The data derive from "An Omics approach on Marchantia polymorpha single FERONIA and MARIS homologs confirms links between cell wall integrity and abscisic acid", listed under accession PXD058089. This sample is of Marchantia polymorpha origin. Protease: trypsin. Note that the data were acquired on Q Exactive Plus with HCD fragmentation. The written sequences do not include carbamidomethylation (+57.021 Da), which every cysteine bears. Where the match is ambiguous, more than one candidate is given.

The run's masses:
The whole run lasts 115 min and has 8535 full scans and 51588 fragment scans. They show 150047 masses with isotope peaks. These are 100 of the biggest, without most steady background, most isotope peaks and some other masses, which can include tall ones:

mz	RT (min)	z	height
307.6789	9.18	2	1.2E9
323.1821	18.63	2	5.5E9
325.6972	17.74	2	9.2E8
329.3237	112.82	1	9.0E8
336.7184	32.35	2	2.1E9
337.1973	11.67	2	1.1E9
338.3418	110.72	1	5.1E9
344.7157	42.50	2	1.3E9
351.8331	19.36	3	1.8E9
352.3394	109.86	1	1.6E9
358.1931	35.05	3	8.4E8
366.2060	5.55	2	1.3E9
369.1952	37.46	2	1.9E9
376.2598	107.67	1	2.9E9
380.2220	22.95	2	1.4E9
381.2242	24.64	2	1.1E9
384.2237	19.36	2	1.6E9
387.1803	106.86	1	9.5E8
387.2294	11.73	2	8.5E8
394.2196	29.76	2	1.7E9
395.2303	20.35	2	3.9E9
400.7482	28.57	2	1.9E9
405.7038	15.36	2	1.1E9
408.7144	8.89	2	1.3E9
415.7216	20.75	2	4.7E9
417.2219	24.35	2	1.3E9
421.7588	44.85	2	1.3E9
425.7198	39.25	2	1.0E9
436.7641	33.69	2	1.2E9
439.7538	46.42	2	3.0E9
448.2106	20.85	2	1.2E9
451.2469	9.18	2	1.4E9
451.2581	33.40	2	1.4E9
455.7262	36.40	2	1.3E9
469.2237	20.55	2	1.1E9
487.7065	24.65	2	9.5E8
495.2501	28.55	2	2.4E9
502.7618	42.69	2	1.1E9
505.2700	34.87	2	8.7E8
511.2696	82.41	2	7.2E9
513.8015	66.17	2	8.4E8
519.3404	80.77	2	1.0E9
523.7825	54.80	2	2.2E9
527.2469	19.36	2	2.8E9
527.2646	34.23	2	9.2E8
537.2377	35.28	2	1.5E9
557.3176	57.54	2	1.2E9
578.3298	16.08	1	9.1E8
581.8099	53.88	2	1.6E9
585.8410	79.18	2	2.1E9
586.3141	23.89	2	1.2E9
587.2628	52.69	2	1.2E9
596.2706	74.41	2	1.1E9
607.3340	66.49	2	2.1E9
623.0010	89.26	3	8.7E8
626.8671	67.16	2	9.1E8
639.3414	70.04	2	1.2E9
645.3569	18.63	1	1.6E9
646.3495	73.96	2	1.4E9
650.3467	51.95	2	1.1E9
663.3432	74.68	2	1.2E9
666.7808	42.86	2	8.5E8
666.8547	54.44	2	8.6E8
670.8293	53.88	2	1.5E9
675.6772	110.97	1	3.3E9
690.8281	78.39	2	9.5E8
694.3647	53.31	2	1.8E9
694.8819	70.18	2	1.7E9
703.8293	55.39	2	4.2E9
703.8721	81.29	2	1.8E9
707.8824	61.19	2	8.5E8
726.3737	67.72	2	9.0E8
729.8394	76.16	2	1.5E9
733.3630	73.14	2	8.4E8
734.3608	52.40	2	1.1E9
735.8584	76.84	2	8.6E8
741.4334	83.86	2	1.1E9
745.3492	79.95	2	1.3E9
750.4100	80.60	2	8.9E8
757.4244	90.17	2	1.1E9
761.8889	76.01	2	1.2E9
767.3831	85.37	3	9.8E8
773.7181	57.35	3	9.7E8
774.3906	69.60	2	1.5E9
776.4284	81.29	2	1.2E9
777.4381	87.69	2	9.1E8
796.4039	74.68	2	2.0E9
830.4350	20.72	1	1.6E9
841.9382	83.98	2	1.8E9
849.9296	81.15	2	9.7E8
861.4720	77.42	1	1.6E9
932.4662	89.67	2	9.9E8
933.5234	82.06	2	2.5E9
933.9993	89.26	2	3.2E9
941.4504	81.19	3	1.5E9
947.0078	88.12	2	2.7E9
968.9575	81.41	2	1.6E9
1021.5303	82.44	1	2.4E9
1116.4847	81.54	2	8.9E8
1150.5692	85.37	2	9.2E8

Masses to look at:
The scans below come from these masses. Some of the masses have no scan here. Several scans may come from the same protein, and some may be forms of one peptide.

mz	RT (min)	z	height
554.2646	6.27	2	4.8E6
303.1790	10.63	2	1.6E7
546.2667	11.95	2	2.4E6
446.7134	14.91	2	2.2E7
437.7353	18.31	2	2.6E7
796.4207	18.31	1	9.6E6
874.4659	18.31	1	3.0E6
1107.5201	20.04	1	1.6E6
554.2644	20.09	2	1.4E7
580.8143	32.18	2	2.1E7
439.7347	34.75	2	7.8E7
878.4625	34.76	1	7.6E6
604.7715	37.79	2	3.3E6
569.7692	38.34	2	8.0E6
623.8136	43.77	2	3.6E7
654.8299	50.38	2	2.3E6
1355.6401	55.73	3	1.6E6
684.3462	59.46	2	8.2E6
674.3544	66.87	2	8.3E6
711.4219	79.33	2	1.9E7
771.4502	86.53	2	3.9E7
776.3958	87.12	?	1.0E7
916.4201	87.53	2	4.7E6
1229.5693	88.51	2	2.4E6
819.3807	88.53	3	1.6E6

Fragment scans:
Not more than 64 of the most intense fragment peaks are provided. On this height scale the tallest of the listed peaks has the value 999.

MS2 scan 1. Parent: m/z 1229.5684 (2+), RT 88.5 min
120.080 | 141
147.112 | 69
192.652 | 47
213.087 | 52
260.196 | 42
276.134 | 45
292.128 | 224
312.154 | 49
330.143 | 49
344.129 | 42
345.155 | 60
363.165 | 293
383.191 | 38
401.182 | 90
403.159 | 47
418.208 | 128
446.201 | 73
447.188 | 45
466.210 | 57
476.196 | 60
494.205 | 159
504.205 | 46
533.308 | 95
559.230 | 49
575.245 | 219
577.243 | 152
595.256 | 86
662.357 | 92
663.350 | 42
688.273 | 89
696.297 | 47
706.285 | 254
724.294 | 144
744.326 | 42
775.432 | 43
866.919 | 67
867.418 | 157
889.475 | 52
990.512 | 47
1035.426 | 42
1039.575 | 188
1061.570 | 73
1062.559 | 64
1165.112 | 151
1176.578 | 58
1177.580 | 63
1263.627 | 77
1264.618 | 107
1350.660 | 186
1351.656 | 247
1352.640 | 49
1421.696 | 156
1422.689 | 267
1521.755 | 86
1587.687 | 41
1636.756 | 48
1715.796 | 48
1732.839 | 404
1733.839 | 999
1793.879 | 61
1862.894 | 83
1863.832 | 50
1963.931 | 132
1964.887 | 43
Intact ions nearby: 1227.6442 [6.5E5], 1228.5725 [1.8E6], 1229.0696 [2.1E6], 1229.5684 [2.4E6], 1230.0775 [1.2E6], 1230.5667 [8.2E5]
Interpretation: SGFAMTEPDVASSDATNIECLIK isolated at M+2 [strong]
Source protein: Acyl-CoA dehydrogenase family member 11 (AXG93_1543s1150, A0A176VXF5)
Fragment ions: {"imm(F)": 120.080, "y1": 147.112, "internal PD": 213.087, "y2": 260.196, "internal GFA": 276.134, "b3": 292.128, "internal PDV": 312.154, "b4-H2O": 345.155, "b4": 363.165, "internal PDVA": 383.191, "a5": 466.210, "b5-H2O": 476.196, "b5": 494.205, "y4": 533.308, "b6-H2O": 577.243, "b6": 595.256, "y5": 662.357, "a7": 696.297, "b7-H2O": 706.285, "b7": 724.294, "y6": 775.432, "y16++": 866.919, "y16++ iso1": 867.418, "y7": 889.475, "y8": 990.512, "b10": 1035.426, "y9": 1061.570, "y10": 1176.578, "y10 iso1": 1177.580, "y11": 1263.627, "y12": 1350.660, "y12 iso1": 1351.656, "y13": 1421.696, "y13 iso1": 1422.689, "y16-NH3": 1715.796, "y16": 1732.839, "y16 iso1": 1733.839}

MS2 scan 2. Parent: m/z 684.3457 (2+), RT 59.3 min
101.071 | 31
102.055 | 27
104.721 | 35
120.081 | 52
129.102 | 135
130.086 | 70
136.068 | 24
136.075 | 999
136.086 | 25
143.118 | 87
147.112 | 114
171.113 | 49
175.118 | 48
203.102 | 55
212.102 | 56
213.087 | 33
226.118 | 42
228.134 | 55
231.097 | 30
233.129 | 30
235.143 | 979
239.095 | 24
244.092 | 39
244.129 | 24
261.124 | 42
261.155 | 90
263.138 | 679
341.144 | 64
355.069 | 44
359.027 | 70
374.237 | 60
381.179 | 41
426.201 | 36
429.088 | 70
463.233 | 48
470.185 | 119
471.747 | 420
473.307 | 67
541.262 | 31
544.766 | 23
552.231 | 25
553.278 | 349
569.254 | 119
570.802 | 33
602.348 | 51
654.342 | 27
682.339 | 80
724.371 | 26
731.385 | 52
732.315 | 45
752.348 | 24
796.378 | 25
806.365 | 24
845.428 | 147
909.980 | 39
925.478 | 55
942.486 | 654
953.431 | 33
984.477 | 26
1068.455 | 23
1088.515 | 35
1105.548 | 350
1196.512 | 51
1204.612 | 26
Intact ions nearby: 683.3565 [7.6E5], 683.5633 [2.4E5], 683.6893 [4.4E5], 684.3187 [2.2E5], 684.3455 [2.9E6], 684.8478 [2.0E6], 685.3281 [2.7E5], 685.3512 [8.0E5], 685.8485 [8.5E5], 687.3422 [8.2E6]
Interpretation: YVYPNEEVLNK [very strong]
Source protein: Acyl-CoA dehydrogenase family member 11 (AXG93_1543s1150, A0A176VXF5)
Fragment ions: {"imm(E)": 102.055, "y1-H2O": 129.102, "y1-NH3": 130.086, "imm(Y)": 136.075, "y1": 147.112, "internal PN": 212.102, "internal LN": 228.134, "internal YP-CO": 233.129, "a2": 235.143, "internal NE": 244.092, "y2-NH3": 244.129, "internal YP": 261.124, "y2": 261.155, "b2": 263.138, "internal PNE": 341.144, "y3": 374.237, "b3": 426.201, "y8-NH3++": 463.233, "internal PNEE": 470.185, "y8++": 471.747, "y4": 473.307, "y9-NH3++": 544.766, "y9++": 553.278, "internal PNEEV": 569.254, "y5": 602.348, "internal PNEEVL": 682.339, "y6": 731.385, "y7": 845.428, "y8": 942.486, "y9-NH3": 1088.515, "y9": 1105.548, "y10": 1204.612}

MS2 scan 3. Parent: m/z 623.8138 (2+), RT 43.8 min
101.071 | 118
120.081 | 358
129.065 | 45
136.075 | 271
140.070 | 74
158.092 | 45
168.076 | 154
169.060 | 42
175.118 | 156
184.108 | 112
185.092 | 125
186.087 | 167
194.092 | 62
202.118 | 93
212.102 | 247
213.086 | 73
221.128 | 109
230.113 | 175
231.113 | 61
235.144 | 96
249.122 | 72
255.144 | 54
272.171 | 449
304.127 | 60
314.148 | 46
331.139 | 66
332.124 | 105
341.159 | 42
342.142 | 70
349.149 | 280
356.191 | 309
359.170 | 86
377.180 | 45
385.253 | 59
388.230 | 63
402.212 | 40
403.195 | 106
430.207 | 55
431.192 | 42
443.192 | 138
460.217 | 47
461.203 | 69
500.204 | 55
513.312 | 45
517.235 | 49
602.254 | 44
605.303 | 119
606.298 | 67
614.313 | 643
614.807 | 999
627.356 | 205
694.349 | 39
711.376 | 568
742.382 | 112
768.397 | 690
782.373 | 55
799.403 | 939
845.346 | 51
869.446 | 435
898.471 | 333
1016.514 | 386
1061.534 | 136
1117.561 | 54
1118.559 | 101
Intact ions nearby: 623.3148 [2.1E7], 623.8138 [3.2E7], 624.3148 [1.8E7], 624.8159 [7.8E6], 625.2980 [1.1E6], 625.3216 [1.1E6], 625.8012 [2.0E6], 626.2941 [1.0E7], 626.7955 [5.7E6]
Interpretation: QGYVGDNQIPR [very strong]
Source protein: 1,4-dihydroxy-2-naphthoyl-CoA synthase (AXG93_4877s1190, A0A176WE74)
Fragment ions: {"a1": 101.071, "imm(Y)": 136.075, "a2": 158.092, "b2-H2O": 168.076, "b2-NH3": 169.060, "y1": 175.118, "b2": 186.087, "y2-NH3": 255.144, "y2": 272.171, "b3-H2O": 331.139, "b3-NH3": 332.124, "b3": 349.149, "internal NQI": 356.191, "internal GYVG": 377.180, "y3": 385.253, "b4-H2O": 430.207, "b4-NH3": 431.192, "y4": 513.312, "b6-H2O": 602.254, "precursor-H2O++": 614.807, "y5": 627.356, "y6": 742.382, "y7-NH3": 782.373, "y7": 799.403, "b8-NH3": 845.346, "y8": 898.471, "y9": 1061.534, "y10": 1118.559}

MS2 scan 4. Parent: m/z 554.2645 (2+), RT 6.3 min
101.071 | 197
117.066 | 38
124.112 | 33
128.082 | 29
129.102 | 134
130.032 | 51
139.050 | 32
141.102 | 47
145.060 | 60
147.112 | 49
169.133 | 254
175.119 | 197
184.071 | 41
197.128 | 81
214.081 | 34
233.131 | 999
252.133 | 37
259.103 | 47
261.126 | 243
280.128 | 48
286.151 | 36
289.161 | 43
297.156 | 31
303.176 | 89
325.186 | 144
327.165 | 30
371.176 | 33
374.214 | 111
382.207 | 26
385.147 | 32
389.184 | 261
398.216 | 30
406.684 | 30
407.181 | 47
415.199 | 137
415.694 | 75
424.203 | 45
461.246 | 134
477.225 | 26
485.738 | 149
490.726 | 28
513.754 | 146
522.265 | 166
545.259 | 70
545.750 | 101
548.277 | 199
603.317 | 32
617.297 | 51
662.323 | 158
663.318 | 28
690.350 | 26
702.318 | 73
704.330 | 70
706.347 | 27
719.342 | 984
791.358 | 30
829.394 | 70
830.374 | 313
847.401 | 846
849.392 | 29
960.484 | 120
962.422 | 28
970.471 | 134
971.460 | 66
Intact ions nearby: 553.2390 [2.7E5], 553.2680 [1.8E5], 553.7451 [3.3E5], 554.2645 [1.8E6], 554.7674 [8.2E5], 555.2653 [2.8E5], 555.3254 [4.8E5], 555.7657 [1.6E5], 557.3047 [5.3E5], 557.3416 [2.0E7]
Interpretation: M[Oxidation]LQGNSSAQR [very strong]
Source protein: Acyl-CoA dehydrogenase family member 11 (AXG93_1543s1150, A0A176VXF5)
Fragment ions: {"imm(Q)": 101.071, "y1": 175.119, "b2-CH4SO": 197.128, "a2": 233.131, "internal GNS": 259.103, "b2": 261.126, "y2-NH3": 286.151, "y2": 303.176, "b3-CH4SO": 325.186, "b3-H2O": 371.176, "y3": 374.214, "b4-CH4SO": 382.207, "b3": 389.184, "y8-H2O++": 415.199, "y8-NH3++": 415.694, "y8++": 424.203, "y4": 461.246, "precursor-CH4SO++": 522.265, "precursor-H2O++": 545.259, "precursor-NH3++": 545.750, "y5": 548.277, "y6": 662.323, "y7-NH3": 702.318, "y7": 719.342, "y8-H2O": 829.394, "y8-NH3": 830.374, "y8": 847.401, "y9": 960.484}

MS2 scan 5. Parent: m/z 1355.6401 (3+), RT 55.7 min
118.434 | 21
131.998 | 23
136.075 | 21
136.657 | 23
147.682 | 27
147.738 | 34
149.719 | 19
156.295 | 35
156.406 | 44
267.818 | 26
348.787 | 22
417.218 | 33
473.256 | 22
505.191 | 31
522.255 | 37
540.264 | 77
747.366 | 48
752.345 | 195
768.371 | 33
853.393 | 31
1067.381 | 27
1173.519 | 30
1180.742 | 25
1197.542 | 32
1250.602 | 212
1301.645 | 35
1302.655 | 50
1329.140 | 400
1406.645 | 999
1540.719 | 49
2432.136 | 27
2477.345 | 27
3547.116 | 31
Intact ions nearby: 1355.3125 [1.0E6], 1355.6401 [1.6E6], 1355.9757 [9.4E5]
Interpretation: no reliable match

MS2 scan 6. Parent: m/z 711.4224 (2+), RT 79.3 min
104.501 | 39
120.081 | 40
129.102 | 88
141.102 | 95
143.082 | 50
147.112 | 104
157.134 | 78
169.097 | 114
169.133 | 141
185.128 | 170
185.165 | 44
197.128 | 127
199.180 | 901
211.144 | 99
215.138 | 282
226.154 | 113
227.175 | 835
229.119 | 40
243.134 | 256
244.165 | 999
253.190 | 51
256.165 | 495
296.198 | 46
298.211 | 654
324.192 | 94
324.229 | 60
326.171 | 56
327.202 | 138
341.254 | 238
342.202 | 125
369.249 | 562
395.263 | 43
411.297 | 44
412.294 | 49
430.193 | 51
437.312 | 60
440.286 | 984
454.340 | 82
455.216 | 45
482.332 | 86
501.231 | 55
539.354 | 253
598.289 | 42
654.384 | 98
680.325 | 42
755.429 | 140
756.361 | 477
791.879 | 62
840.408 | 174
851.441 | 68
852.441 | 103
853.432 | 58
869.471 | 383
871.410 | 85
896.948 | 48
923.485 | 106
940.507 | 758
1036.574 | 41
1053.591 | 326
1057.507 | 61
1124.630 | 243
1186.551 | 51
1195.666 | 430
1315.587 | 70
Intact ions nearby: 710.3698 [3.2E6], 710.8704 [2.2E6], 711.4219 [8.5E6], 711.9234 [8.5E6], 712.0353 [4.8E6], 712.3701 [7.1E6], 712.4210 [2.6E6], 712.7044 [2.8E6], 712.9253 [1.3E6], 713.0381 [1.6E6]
Interpretation: ILAALANTDVPVPK [very strong]
Source protein: Acyl-CoA dehydrogenase family member 11 (AXG93_1543s1150, A0A176VXF5)
Fragment ions: {"y1-H2O": 129.102, "internal AA": 143.082, "y1": 147.112, "internal LA-CO": 157.134, "internal VP-CO": 169.133, "internal LA": 185.128, "internal VP": 197.128, "a2": 199.180, "y2-H2O": 226.154, "b2": 227.175, "y2": 244.165, "internal LAA": 256.165, "internal VPV": 296.198, "b3": 298.211, "internal AALA": 327.202, "a4": 341.254, "b4": 369.249, "internal NTDV": 430.193, "y4": 440.286, "a5": 454.340, "b5": 482.332, "y5": 539.354, "y6": 654.384, "y7": 755.429, "y8-NH3": 852.441, "y8": 869.471, "y9-NH3": 923.485, "y9": 940.507, "y10-NH3": 1036.574, "y10": 1053.591, "y11": 1124.630, "y12": 1195.666}
Likely interfering peptide: EIVLPAPVEESVTEHEVEK [z=3] - b2 243.134, b3 342.202, y7 871.410, y9 1057.507, y10 1186.551

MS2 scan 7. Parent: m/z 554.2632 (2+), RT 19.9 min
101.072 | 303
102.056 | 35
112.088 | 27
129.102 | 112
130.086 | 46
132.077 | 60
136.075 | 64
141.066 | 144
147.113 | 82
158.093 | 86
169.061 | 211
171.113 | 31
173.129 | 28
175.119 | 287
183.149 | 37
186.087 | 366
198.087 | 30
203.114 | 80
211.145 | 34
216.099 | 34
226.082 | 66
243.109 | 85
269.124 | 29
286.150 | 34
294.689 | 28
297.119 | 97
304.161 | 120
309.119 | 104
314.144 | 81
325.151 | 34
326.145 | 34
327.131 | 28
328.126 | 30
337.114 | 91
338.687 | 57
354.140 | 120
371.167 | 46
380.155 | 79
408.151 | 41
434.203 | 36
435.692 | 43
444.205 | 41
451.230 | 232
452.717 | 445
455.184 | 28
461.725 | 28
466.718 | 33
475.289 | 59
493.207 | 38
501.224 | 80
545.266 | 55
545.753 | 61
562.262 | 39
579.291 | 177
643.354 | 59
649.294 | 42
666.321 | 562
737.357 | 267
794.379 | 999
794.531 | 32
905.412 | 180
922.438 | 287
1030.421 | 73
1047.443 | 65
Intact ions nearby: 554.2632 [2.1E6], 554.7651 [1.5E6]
Interpretation: ANQGASQFER [very strong]
Source protein: 1,4-dihydroxy-2-naphthoyl-CoA synthase (AXG93_4877s1190, A0A176WE74)
Fragment ions: {"imm(Q)": 101.072, "imm(E)": 102.056, "imm(R-NH3)": 112.088, "a2": 158.093, "b2-NH3": 169.061, "y1": 175.119, "b2": 186.087, "internal SQ-H2O": 198.087, "internal SQ": 216.099, "internal NQ": 243.109, "a3": 286.150, "b3-NH3": 297.119, "y2": 304.161, "b3": 314.144, "y5-NH3++": 325.151, "b4-NH3": 354.140, "b4": 371.167, "y3-NH3": 434.203, "y3": 451.230, "y8-H2O++": 452.717, "y8++": 461.725, "precursor-NH3++": 545.753, "y4-NH3": 562.262, "y4": 579.291, "y5-NH3": 649.294, "y5": 666.321, "y6": 737.357, "y7": 794.379, "y8-NH3": 905.412, "y8": 922.438}

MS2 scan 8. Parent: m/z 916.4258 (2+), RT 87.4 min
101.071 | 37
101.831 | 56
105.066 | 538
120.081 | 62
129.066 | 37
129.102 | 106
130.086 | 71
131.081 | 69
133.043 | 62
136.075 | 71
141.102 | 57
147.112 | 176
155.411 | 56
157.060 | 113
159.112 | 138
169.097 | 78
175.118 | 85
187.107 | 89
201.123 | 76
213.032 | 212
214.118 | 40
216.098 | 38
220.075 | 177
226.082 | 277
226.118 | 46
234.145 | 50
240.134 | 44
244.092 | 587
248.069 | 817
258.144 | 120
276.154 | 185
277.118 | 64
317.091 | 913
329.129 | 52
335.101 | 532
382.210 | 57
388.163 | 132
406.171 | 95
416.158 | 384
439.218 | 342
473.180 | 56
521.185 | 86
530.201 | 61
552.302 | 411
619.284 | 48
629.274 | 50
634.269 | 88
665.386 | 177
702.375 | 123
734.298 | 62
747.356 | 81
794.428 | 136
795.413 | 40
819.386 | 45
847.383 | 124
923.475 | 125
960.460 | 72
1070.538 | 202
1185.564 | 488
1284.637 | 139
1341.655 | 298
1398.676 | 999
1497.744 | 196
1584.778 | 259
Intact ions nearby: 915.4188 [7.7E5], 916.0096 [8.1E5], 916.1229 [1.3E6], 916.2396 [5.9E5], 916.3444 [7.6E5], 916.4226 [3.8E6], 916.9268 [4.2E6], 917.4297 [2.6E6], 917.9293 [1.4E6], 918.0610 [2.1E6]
Interpretation: SCSVGGVDFEEILYEK [very strong]
Source protein: 1,4-dihydroxy-2-naphthoyl-CoA synthase (AXG93_4877s1190, A0A176WE74)
Fragment ions: {"imm(F)": 120.081, "y1-H2O": 129.102, "y1-NH3": 130.086, "imm(C(cam))": 133.043, "imm(Y)": 136.075, "y1": 147.112, "internal SV-CO": 159.112, "internal SV-H2O": 169.097, "internal SV": 187.107, "internal VGG": 214.118, "a2": 220.075, "b2": 248.069, "y2-H2O": 258.144, "y2": 276.154, "internal FE": 277.118, "b3-H2O": 317.091, "b3": 335.101, "b4-H2O": 416.158, "y3": 439.218, "b5-H2O": 473.180, "internal DFEE": 521.185, "b6-H2O": 530.201, "y4": 552.302, "b7-H2O": 629.274, "y5": 665.386, "y6": 794.428, "y7": 923.475, "y8": 1070.538, "y9": 1185.564, "y10": 1284.637, "y11": 1341.655, "y12": 1398.676, "y13": 1497.744, "y14": 1584.778}

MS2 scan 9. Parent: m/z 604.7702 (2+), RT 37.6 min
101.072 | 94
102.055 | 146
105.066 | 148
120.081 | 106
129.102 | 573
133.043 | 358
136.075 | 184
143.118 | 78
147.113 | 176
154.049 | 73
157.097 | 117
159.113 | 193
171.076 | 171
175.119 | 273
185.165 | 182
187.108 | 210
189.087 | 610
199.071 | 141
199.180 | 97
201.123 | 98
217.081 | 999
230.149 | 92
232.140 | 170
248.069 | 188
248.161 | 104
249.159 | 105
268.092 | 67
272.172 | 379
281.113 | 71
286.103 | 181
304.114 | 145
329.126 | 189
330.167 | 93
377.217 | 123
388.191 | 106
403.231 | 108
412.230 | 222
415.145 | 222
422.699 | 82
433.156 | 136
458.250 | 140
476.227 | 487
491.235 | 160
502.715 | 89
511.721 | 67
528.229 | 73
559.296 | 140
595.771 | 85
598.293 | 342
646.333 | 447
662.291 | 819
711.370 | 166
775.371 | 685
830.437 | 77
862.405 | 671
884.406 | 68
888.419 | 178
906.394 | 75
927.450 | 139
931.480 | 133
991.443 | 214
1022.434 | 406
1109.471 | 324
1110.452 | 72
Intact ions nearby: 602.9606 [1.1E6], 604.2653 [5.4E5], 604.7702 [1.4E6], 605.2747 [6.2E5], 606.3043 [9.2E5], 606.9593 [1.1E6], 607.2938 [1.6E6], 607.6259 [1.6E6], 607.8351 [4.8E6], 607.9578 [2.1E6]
Interpretation: VSCSESTWPR [very strong]
Source protein: 1-deoxy-D-xylulose-5-phosphate reductoisomerase (AXG93_2317s1010, A0A176WN44)
Fragment ions: {"imm(E)": 102.055, "imm(C(cam))": 133.043, "a2": 159.113, "y1": 175.119, "b2": 187.108, "y2": 272.172, "internal SES-H2O": 286.103, "internal SES": 304.114, "b3-H2O": 329.126, "y6++": 388.191, "y7-H2O++": 422.699, "y3": 458.250, "y8-H2O++": 502.715, "y8++": 511.721, "y4": 559.296, "precursor-H2O++": 595.771, "y5": 646.333, "y6": 775.371, "y7": 862.405, "y8": 1022.434, "y9": 1109.471}

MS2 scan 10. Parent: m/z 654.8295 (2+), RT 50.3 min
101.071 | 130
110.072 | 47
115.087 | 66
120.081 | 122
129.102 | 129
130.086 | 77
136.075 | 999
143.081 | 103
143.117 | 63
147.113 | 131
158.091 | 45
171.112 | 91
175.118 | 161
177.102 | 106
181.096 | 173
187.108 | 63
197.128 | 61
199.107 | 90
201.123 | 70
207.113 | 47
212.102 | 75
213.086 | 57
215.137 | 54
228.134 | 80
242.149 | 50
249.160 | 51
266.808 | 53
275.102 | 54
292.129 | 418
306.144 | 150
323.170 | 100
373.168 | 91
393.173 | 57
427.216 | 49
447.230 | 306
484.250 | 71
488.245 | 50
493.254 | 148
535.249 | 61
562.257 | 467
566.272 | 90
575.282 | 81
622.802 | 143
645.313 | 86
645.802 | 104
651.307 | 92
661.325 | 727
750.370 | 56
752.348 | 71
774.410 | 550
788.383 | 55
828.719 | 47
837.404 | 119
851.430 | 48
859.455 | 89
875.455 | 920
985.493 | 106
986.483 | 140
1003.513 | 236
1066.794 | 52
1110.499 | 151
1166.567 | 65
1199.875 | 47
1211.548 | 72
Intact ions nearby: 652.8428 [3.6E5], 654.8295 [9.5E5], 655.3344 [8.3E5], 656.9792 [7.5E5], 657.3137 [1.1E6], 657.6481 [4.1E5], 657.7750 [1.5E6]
Interpretation: AAYQTLVDANSR [very strong]
Source protein: J domain-containing protein (Mp_6g06510, A0AAF6BP69)
Fragment ions: {"imm(Q)": 101.071, "a2": 115.087, "imm(Y)": 136.075, "b2": 143.081, "y1-NH3": 158.091, "y1": 175.118, "internal TL-H2O": 197.128, "internal TL": 215.137, "internal YQ": 292.129, "b3": 306.144, "internal YQT": 393.173, "y4": 447.230, "y9-H2O++": 493.254, "b5": 535.249, "y5": 562.257, "y10-NH3++": 575.282, "y6": 661.325, "y7": 774.410, "y8": 875.455, "y9-NH3": 986.483, "y9": 1003.513, "y10": 1166.567}

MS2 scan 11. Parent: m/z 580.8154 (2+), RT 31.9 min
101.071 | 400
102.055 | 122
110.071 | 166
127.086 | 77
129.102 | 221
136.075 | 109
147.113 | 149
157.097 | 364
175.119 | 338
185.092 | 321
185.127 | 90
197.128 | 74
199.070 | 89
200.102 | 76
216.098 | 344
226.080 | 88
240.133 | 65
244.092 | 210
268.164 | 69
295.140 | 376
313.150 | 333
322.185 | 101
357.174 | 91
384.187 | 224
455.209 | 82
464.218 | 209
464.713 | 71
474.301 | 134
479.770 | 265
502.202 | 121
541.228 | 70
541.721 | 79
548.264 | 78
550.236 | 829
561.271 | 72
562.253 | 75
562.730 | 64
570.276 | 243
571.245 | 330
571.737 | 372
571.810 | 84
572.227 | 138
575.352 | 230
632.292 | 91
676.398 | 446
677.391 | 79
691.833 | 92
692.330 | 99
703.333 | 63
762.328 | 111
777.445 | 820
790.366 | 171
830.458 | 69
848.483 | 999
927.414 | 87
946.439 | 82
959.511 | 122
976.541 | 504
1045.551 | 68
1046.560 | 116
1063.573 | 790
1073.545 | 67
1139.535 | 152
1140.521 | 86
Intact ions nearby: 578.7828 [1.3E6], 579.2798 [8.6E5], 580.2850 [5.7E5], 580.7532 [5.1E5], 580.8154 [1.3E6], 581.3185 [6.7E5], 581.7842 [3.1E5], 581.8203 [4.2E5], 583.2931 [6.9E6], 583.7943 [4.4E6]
Interpretation: PSQATTTSLVR [very strong]
Source protein: Acyl-CoA dehydrogenase family member 11 (AXG93_1543s1150, A0A176VXF5)
Fragment ions: {"imm(Q)": 101.071, "a2": 157.097, "y1": 175.119, "b2": 185.092, "internal QA": 200.102, "internal SQ": 216.098, "b3-H2O": 295.140, "b3": 313.150, "b4": 384.187, "y4": 474.301, "y9-H2O++": 479.770, "precursor-H2O++": 571.810, "y5": 575.352, "y6": 676.398, "y7": 777.445, "y8": 848.483, "y9-NH3": 959.511, "y9": 976.541, "y10": 1063.573}

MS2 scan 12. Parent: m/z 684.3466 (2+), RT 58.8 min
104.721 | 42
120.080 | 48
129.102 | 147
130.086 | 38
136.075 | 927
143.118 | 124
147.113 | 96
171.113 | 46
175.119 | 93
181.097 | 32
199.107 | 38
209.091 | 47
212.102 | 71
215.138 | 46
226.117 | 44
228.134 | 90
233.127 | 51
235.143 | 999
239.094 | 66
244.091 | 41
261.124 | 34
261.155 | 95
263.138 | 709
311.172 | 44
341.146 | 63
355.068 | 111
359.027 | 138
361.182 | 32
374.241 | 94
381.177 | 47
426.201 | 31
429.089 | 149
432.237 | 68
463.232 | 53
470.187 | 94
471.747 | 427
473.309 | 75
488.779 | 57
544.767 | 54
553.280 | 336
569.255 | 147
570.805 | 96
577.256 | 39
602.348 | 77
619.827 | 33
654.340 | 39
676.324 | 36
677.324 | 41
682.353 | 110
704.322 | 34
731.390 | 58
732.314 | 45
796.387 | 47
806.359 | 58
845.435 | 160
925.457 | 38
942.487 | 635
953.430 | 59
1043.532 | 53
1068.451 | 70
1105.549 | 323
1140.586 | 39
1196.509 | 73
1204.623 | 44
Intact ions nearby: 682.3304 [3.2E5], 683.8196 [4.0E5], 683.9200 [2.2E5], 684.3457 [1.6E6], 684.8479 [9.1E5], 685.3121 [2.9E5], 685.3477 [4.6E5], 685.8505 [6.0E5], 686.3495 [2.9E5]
Same precursor as scan 2. Recurring here: scan 2's y5, y6, y7, y8, y8++, y9, y9++ and y10.
Interpretation: YVYPNEEVLNK [very strong]
Source protein: Acyl-CoA dehydrogenase family member 11 (AXG93_1543s1150, A0A176VXF5)
Fragment ions: {"y1-H2O": 129.102, "y1-NH3": 130.086, "imm(Y)": 136.075, "y1": 147.113, "internal PN": 212.102, "internal LN": 228.134, "internal YP-CO": 233.127, "a2": 235.143, "internal NE": 244.091, "internal YP": 261.124, "y2": 261.155, "b2": 263.138, "internal PNE": 341.146, "y3": 374.241, "b3": 426.201, "y8-NH3++": 463.232, "internal PNEE": 470.187, "y8++": 471.747, "y4": 473.309, "y9-NH3++": 544.767, "y9++": 553.280, "internal PNEEV": 569.255, "y5": 602.348, "y6": 731.390, "y7": 845.435, "y8-NH3": 925.457, "y8": 942.487, "y9": 1105.549, "y10": 1204.623}

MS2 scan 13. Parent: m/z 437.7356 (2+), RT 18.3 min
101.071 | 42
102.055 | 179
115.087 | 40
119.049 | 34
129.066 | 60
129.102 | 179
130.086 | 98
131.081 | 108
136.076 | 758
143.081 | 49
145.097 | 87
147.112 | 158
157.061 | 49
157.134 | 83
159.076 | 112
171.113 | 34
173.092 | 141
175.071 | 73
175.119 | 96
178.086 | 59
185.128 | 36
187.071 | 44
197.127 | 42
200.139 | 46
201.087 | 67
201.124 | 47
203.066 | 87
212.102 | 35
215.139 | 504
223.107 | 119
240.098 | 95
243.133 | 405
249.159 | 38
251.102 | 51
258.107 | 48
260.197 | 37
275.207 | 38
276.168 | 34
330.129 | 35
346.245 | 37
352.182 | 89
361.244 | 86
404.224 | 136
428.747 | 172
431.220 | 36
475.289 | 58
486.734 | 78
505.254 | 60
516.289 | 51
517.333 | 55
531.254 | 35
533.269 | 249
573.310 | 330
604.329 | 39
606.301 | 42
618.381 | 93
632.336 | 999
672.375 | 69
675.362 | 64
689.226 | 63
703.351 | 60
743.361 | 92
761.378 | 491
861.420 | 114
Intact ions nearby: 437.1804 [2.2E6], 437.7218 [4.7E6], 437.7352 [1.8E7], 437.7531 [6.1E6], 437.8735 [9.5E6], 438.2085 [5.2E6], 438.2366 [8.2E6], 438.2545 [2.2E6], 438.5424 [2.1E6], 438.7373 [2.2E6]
Interpretation: IEVEQTR [strong]
Source protein: Acyl-CoA dehydrogenase family member 11 (AXG93_1543s1150, A0A176VXF5)
Fragment ions: {"imm(Q)": 101.071, "imm(E)": 102.055, "y1": 175.119, "a2": 215.139, "b2": 243.133, "y2": 276.168, "y3": 404.224, "y4": 533.269, "y5": 632.336, "y6-H2O": 743.361, "y6": 761.378}
Likely interfering peptide: YSAEGEAEEAKK [z=3] - y1 147.112, b2 251.102, y2 275.207, y3 346.245, y4 475.289, y5 604.329, y6 675.362

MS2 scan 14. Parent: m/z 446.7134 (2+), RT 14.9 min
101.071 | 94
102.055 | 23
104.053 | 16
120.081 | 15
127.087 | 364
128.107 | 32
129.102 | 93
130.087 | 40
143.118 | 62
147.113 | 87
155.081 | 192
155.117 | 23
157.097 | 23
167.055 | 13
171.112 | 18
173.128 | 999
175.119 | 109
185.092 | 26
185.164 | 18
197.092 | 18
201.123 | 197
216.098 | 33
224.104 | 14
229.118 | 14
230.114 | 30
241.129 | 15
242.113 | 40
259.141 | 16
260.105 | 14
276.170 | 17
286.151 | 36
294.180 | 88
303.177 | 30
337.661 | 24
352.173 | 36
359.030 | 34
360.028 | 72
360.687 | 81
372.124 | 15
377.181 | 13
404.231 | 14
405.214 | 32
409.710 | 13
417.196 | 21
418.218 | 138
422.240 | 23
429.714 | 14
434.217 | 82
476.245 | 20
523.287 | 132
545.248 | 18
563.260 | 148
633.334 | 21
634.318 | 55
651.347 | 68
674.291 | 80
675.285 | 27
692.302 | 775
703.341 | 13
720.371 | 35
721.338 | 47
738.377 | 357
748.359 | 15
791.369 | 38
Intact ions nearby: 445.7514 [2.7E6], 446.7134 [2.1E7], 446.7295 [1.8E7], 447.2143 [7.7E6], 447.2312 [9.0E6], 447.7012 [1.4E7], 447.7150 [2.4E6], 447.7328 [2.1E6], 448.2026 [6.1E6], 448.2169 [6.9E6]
Interpretation: TVEEMQR [very strong]
Source protein: 1,4-dihydroxy-2-naphthoyl-CoA synthase (AXG93_4877s1190, A0A176WE74)
Fragment ions: {"imm(Q)": 101.071, "imm(E)": 102.055, "imm(M)": 104.053, "a2": 173.128, "y1": 175.119, "b2": 201.123, "internal VE": 229.118, "internal MQ": 260.105, "y2-NH3": 286.151, "y2": 303.177, "y3-NH3": 417.196, "y3": 434.217, "y4-H2O": 545.248, "y4": 563.260, "y5-H2O": 674.291, "y5": 692.302, "y6": 791.369}
Likely interfering peptide: GPSQTQFK [z=2] - y1 147.113, b2 155.081, b3 242.113, y2 294.180, y3 422.240, y4 523.287, y5 651.347, y6 738.377

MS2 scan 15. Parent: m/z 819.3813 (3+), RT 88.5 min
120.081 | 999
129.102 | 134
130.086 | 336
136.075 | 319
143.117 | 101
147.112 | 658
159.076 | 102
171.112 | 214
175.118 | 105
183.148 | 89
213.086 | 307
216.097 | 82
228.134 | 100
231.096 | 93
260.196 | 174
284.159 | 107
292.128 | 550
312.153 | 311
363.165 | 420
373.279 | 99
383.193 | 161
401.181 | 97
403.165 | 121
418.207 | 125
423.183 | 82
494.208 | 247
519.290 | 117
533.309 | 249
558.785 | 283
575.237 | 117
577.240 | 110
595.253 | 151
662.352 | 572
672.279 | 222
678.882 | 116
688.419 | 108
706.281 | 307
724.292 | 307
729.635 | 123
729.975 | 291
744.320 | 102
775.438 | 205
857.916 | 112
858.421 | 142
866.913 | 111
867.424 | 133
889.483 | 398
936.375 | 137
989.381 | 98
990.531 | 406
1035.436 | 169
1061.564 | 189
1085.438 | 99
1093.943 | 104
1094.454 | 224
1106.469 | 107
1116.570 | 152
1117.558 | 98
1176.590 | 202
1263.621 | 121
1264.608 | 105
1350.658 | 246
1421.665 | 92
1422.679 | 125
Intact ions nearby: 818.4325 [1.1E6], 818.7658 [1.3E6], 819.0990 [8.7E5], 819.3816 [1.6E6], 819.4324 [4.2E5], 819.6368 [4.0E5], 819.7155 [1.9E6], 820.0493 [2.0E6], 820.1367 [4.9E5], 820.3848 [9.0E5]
Interpretation: SGFAMTEPDVASSDATNIECLIK [very strong]
Source protein: Acyl-CoA dehydrogenase family member 11 (AXG93_1543s1150, A0A176VXF5)
Fragment ions: {"imm(F)": 120.081, "y1-H2O": 129.102, "y1-NH3": 130.086, "internal VA-CO": 143.117, "y1": 147.112, "internal AS": 159.076, "internal VA": 171.112, "internal PD": 213.086, "internal TN": 216.097, "internal NI": 228.134, "internal TE": 231.096, "y2": 260.196, "b3": 292.128, "internal PDV": 312.153, "b4": 363.165, "y3": 373.279, "internal PDVA": 383.193, "internal IEC": 403.165, "b5": 494.208, "y4": 533.309, "b6-H2O": 577.240, "b6": 595.253, "y5": 662.352, "b7-H2O": 706.281, "b7": 724.292, "y6": 775.438, "y16-H2O++": 857.916, "y16-H2O++ iso1": 858.421, "y16++": 866.913, "y7": 889.483, "b9": 936.375, "y8": 990.531, "b10": 1035.436, "y9": 1061.564, "b11": 1106.469, "y10": 1176.590, "y11": 1263.621, "y12": 1350.658}

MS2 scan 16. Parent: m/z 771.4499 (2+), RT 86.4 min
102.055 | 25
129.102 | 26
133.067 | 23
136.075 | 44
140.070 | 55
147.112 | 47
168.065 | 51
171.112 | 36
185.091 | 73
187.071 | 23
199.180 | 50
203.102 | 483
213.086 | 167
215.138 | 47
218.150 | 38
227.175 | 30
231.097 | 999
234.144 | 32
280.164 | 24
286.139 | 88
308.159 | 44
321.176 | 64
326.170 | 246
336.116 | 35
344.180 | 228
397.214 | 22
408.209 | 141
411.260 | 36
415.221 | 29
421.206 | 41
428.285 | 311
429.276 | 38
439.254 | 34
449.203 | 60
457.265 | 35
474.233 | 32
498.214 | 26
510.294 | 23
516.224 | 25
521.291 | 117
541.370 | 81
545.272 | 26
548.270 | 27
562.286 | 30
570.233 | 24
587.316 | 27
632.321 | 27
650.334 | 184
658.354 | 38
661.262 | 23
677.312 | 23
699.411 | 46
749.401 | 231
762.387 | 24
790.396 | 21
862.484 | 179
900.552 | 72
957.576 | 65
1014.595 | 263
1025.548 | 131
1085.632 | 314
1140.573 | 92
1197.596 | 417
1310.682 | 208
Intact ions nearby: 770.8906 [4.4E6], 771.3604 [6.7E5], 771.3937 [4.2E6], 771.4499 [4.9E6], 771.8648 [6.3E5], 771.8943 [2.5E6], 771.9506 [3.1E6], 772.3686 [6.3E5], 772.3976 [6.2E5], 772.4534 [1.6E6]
Interpretation: ETLIAGGPYVLPLAK [very strong]
Source protein: 1-deoxy-D-xylulose-5-phosphate reductoisomerase (AXG93_2317s1010, A0A176WN44)
Fragment ions: {"a1": 102.055, "y1-H2O": 129.102, "imm(Y)": 136.075, "y1": 147.112, "internal LI-CO": 199.180, "a2": 203.102, "b2-H2O": 213.086, "internal TL": 215.138, "y2": 218.150, "internal LI": 227.175, "b2": 231.097, "b3-H2O": 326.170, "b3": 344.180, "y4-NH3": 411.260, "y4": 428.285, "b4-H2O": 439.254, "b4": 457.265, "b5-H2O": 510.294, "y5": 541.370, "y8": 900.552, "y9": 957.576, "y10": 1014.595, "y11": 1085.632}

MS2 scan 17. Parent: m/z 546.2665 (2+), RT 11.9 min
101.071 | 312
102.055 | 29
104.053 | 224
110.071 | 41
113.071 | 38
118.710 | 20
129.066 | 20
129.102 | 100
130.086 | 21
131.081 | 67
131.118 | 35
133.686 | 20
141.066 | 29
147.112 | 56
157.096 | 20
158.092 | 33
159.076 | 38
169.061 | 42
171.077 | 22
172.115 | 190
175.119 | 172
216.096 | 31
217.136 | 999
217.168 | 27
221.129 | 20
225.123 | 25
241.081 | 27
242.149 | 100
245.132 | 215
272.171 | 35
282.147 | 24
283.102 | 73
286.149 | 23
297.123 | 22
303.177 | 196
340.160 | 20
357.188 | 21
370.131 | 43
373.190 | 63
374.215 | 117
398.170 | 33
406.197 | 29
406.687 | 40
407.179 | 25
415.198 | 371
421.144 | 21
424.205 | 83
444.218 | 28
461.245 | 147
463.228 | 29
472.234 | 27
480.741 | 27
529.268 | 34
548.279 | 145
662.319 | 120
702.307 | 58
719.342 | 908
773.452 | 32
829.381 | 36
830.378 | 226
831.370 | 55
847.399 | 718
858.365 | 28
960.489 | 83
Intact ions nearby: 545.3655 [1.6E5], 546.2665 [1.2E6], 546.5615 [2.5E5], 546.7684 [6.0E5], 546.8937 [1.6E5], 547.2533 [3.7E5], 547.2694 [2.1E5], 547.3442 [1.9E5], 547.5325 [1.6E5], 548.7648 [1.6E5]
Against scan 4, this peptide measures about 16.00 Da lighter. Shared peaks include scan 4's y3, y4, y5, y6, y7, y8, y8++ and y9. Moved by the same mass: scan 4's b2 to 245.132, b3 to 373.190.
Interpretation: MLQGNSSAQR [very strong]
Source protein: Acyl-CoA dehydrogenase family member 11 (AXG93_1543s1150, A0A176VXF5)
Fragment ions: {"imm(Q)": 101.071, "imm(M)": 104.053, "internal SA-CO": 131.081, "internal SA-H2O": 141.066, "y1-NH3": 158.092, "internal SA": 159.076, "y1": 175.119, "a2": 217.136, "internal LQ": 242.149, "b2": 245.132, "y2-NH3": 286.149, "y2": 303.177, "y3-NH3": 357.188, "b3": 373.190, "y3": 374.215, "y8-H2O++": 415.198, "y8++": 424.205, "y4-NH3": 444.218, "y4": 461.245, "y9-NH3++": 472.234, "y9++": 480.741, "y5": 548.279, "y6": 662.319, "y7": 719.342, "y8-H2O": 829.381, "y8-NH3": 830.378, "y8": 847.399, "y9": 960.489}

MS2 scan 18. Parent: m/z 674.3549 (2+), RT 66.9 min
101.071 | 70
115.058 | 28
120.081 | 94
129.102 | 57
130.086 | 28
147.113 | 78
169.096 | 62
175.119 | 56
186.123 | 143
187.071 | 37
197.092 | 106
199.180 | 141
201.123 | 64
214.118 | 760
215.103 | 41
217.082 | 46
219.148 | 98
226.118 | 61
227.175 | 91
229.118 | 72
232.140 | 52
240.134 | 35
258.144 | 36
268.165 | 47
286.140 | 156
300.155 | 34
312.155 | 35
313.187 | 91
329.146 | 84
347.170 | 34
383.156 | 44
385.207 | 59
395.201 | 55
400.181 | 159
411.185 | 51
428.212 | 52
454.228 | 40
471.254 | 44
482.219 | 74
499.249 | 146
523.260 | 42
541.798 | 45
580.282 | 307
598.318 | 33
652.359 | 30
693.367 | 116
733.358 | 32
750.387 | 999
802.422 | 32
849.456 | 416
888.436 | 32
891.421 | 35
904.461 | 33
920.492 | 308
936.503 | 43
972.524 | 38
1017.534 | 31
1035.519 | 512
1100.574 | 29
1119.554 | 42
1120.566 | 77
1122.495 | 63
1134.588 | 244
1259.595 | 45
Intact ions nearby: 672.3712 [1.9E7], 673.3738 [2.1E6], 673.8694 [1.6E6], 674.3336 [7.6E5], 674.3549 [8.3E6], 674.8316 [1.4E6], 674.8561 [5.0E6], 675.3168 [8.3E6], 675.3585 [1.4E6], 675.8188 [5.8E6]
Interpretation: VNVDAVGLGQYGR [very strong]
Source protein: Acyl-CoA dehydrogenase family member 11 (AXG93_1543s1150, A0A176VXF5)
Fragment ions: {"imm(Q)": 101.071, "y1": 175.119, "a2": 186.123, "internal DA": 187.071, "b2-NH3": 197.092, "b2": 214.118, "internal VD": 215.103, "y2": 232.140, "internal VDA": 286.140, "b3": 313.187, "internal NVD": 329.146, "internal VDAV": 385.207, "y3": 395.201, "internal NVDA": 400.181, "b4-NH3": 411.185, "b4": 428.212, "a5": 471.254, "b5-NH3": 482.219, "b5": 499.249, "y4": 523.260, "y5": 580.282, "b6": 598.318, "y6": 693.367, "y7-NH3": 733.358, "y7": 750.387, "y8": 849.456, "y9": 920.492, "y10": 1035.519, "y11": 1134.588}

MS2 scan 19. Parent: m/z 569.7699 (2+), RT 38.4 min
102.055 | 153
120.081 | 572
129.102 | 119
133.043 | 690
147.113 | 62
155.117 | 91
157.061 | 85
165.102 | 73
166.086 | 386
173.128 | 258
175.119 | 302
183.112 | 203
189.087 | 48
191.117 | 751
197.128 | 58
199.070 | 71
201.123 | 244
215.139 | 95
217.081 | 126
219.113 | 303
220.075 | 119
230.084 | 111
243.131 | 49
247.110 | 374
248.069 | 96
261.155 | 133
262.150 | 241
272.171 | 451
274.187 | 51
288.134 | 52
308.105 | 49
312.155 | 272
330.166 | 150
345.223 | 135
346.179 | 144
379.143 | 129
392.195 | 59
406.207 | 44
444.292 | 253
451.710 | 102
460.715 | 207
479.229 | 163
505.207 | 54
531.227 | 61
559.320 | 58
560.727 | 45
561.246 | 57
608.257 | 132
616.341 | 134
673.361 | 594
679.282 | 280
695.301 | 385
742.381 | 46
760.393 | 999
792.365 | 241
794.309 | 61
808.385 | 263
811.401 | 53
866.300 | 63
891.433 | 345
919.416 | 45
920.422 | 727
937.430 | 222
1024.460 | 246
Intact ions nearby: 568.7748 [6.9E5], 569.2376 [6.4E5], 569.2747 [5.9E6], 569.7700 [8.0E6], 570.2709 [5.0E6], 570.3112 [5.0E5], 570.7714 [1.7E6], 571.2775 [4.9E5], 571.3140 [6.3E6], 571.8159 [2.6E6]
Interpretation: AFCSGGDVAVR [very strong]
Source protein: 1,4-dihydroxy-2-naphthoyl-CoA synthase (AXG93_4877s1190, A0A176WE74)
Fragment ions: {"imm(F)": 120.081, "imm(C(cam))": 133.043, "y1": 175.119, "a2": 191.117, "b2": 219.113, "internal CS-CO": 220.075, "internal CS": 248.069, "y2": 274.187, "internal FC": 308.105, "y3": 345.223, "b3": 379.143, "y4": 444.292, "y9-H2O++": 451.710, "y9++": 460.715, "y5": 559.320, "y6": 616.341, "y7": 673.361, "y8-H2O": 742.381, "y8": 760.393, "b8": 794.309, "y9": 920.422}
Likely interfering peptide: VM[Oxidation]VIACADSR [z=2] - b2 247.110, y2 262.150, b3 346.179, y6 679.282, y7 792.365, y8 891.433

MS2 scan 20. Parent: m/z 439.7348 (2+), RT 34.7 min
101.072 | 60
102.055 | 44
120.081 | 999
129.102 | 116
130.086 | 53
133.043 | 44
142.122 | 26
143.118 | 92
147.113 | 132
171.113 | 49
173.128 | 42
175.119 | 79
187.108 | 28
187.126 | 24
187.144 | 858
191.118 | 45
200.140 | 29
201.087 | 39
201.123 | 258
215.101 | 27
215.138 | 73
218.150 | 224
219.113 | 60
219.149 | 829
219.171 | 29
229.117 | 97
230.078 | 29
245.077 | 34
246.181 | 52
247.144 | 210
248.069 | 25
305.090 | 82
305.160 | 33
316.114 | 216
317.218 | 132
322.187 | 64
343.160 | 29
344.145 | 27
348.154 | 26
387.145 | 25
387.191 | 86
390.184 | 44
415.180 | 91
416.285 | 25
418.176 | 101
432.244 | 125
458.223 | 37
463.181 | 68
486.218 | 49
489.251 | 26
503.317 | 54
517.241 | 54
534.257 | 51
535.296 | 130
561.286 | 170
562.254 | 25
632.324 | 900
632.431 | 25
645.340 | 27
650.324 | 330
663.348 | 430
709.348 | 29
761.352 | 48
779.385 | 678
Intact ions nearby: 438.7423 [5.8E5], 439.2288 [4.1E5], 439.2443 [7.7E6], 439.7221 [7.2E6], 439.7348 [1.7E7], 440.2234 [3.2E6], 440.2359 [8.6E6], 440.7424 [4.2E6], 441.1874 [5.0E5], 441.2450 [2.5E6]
Interpretation: VFAEDVAK [very strong]
Source protein: 1-deoxy-D-xylulose-5-phosphate reductoisomerase (AXG93_2317s1010, A0A176WN44)
Fragment ions: {"imm(E)": 102.055, "imm(F)": 120.081, "y1-H2O": 129.102, "y1-NH3": 130.086, "internal VA-CO": 143.118, "y1": 147.113, "internal VA": 171.113, "internal DV-CO": 187.108, "internal FA-CO": 191.118, "y2-H2O": 200.140, "internal AE": 201.087, "y2-NH3": 201.123, "internal DV": 215.101, "y2": 218.150, "internal FA": 219.113, "a2": 219.149, "internal ED": 245.077, "b2": 247.144, "internal AED": 316.114, "y3": 317.218, "internal EDV": 344.145, "internal FAE": 348.154, "internal AEDV": 415.180, "y4": 432.244, "internal FAED": 463.181, "a5": 534.257, "y5": 561.286, "b5": 562.254, "y6": 632.324, "y7": 779.385}

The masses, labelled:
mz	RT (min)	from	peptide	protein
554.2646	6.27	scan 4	M[Oxidation]LQGNSSAQR	Acyl-CoA dehydrogenase family member 11 (A0A176VXF5)
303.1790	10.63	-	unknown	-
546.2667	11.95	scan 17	MLQGNSSAQR	Acyl-CoA dehydrogenase family member 11 (A0A176VXF5)
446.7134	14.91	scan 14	TVEEMQR	1,4-dihydroxy-2-naphthoyl-CoA synthase (A0A176WE74)
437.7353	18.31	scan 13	IEVEQTR	Acyl-CoA dehydrogenase family member 11 (A0A176VXF5)
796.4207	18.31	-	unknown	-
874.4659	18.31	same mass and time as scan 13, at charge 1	IEVEQTR	Acyl-CoA dehydrogenase family member 11 (A0A176VXF5)
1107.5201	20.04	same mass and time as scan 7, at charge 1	ANQGASQFER	1,4-dihydroxy-2-naphthoyl-CoA synthase (A0A176WE74)
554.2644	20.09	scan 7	ANQGASQFER	1,4-dihydroxy-2-naphthoyl-CoA synthase (A0A176WE74)
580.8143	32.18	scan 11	PSQATTTSLVR	Acyl-CoA dehydrogenase family member 11 (A0A176VXF5)
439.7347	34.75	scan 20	VFAEDVAK	1-deoxy-D-xylulose-5-phosphate reductoisomerase (A0A176WN44)
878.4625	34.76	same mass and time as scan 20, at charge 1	VFAEDVAK	1-deoxy-D-xylulose-5-phosphate reductoisomerase (A0A176WN44)
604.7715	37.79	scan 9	VSCSESTWPR	1-deoxy-D-xylulose-5-phosphate reductoisomerase (A0A176WN44)
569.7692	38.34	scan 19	AFCSGGDVAVR	1,4-dihydroxy-2-naphthoyl-CoA synthase (A0A176WE74)
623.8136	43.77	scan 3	QGYVGDNQIPR	1,4-dihydroxy-2-naphthoyl-CoA synthase (A0A176WE74)
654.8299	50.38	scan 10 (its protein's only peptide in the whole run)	AAYQTLVDANSR	J domain-containing protein (A0AAF6BP69) (rests on one peptide)
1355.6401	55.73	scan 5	unknown	-
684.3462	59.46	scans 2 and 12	YVYPNEEVLNK	Acyl-CoA dehydrogenase family member 11 (A0A176VXF5)
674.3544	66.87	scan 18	VNVDAVGLGQYGR	Acyl-CoA dehydrogenase family member 11 (A0A176VXF5)
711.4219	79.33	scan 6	ILAALANTDVPVPK	Acyl-CoA dehydrogenase family member 11 (A0A176VXF5)
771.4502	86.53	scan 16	ETLIAGGPYVLPLAK	1-deoxy-D-xylulose-5-phosphate reductoisomerase (A0A176WN44)
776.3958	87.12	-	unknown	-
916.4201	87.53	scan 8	SCSVGGVDFEEILYEK	1,4-dihydroxy-2-naphthoyl-CoA synthase (A0A176WE74)
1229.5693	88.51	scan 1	SGFAMTEPDVASSDATNIECLIK isolated at M+2	Acyl-CoA dehydrogenase family member 11 (A0A176VXF5)
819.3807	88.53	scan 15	SGFAMTEPDVASSDATNIECLIK	Acyl-CoA dehydrogenase family member 11 (A0A176VXF5)

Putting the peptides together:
- Scans 1, 2, 4, 6, 11, 12, 13, 15, 17 and 18: 7 peptides of Acyl-CoA dehydrogenase family member 11 (AXG93_1543s1150, A0A176VXF5). These scans cover residues 2-12, 92-105, 161-173, 340-349, 409-419, 541-563 and 716-722 of its 813 residues.
- Scans 3, 7, 8, 14 and 19: 5 peptides of 1,4-dihydroxy-2-naphthoyl-CoA synthase (AXG93_4877s1190, A0A176WE74). These scans cover residues 18-27, 42-57, 81-87, 110-120 and 123-133 of its 312 residues.
- Scans 9, 16 and 20: 3 peptides of 1-deoxy-D-xylulose-5-phosphate reductoisomerase (AXG93_2317s1010, A0A176WN44). These scans cover residues 311-325, 465-474 and 567-574 of its 587 residues.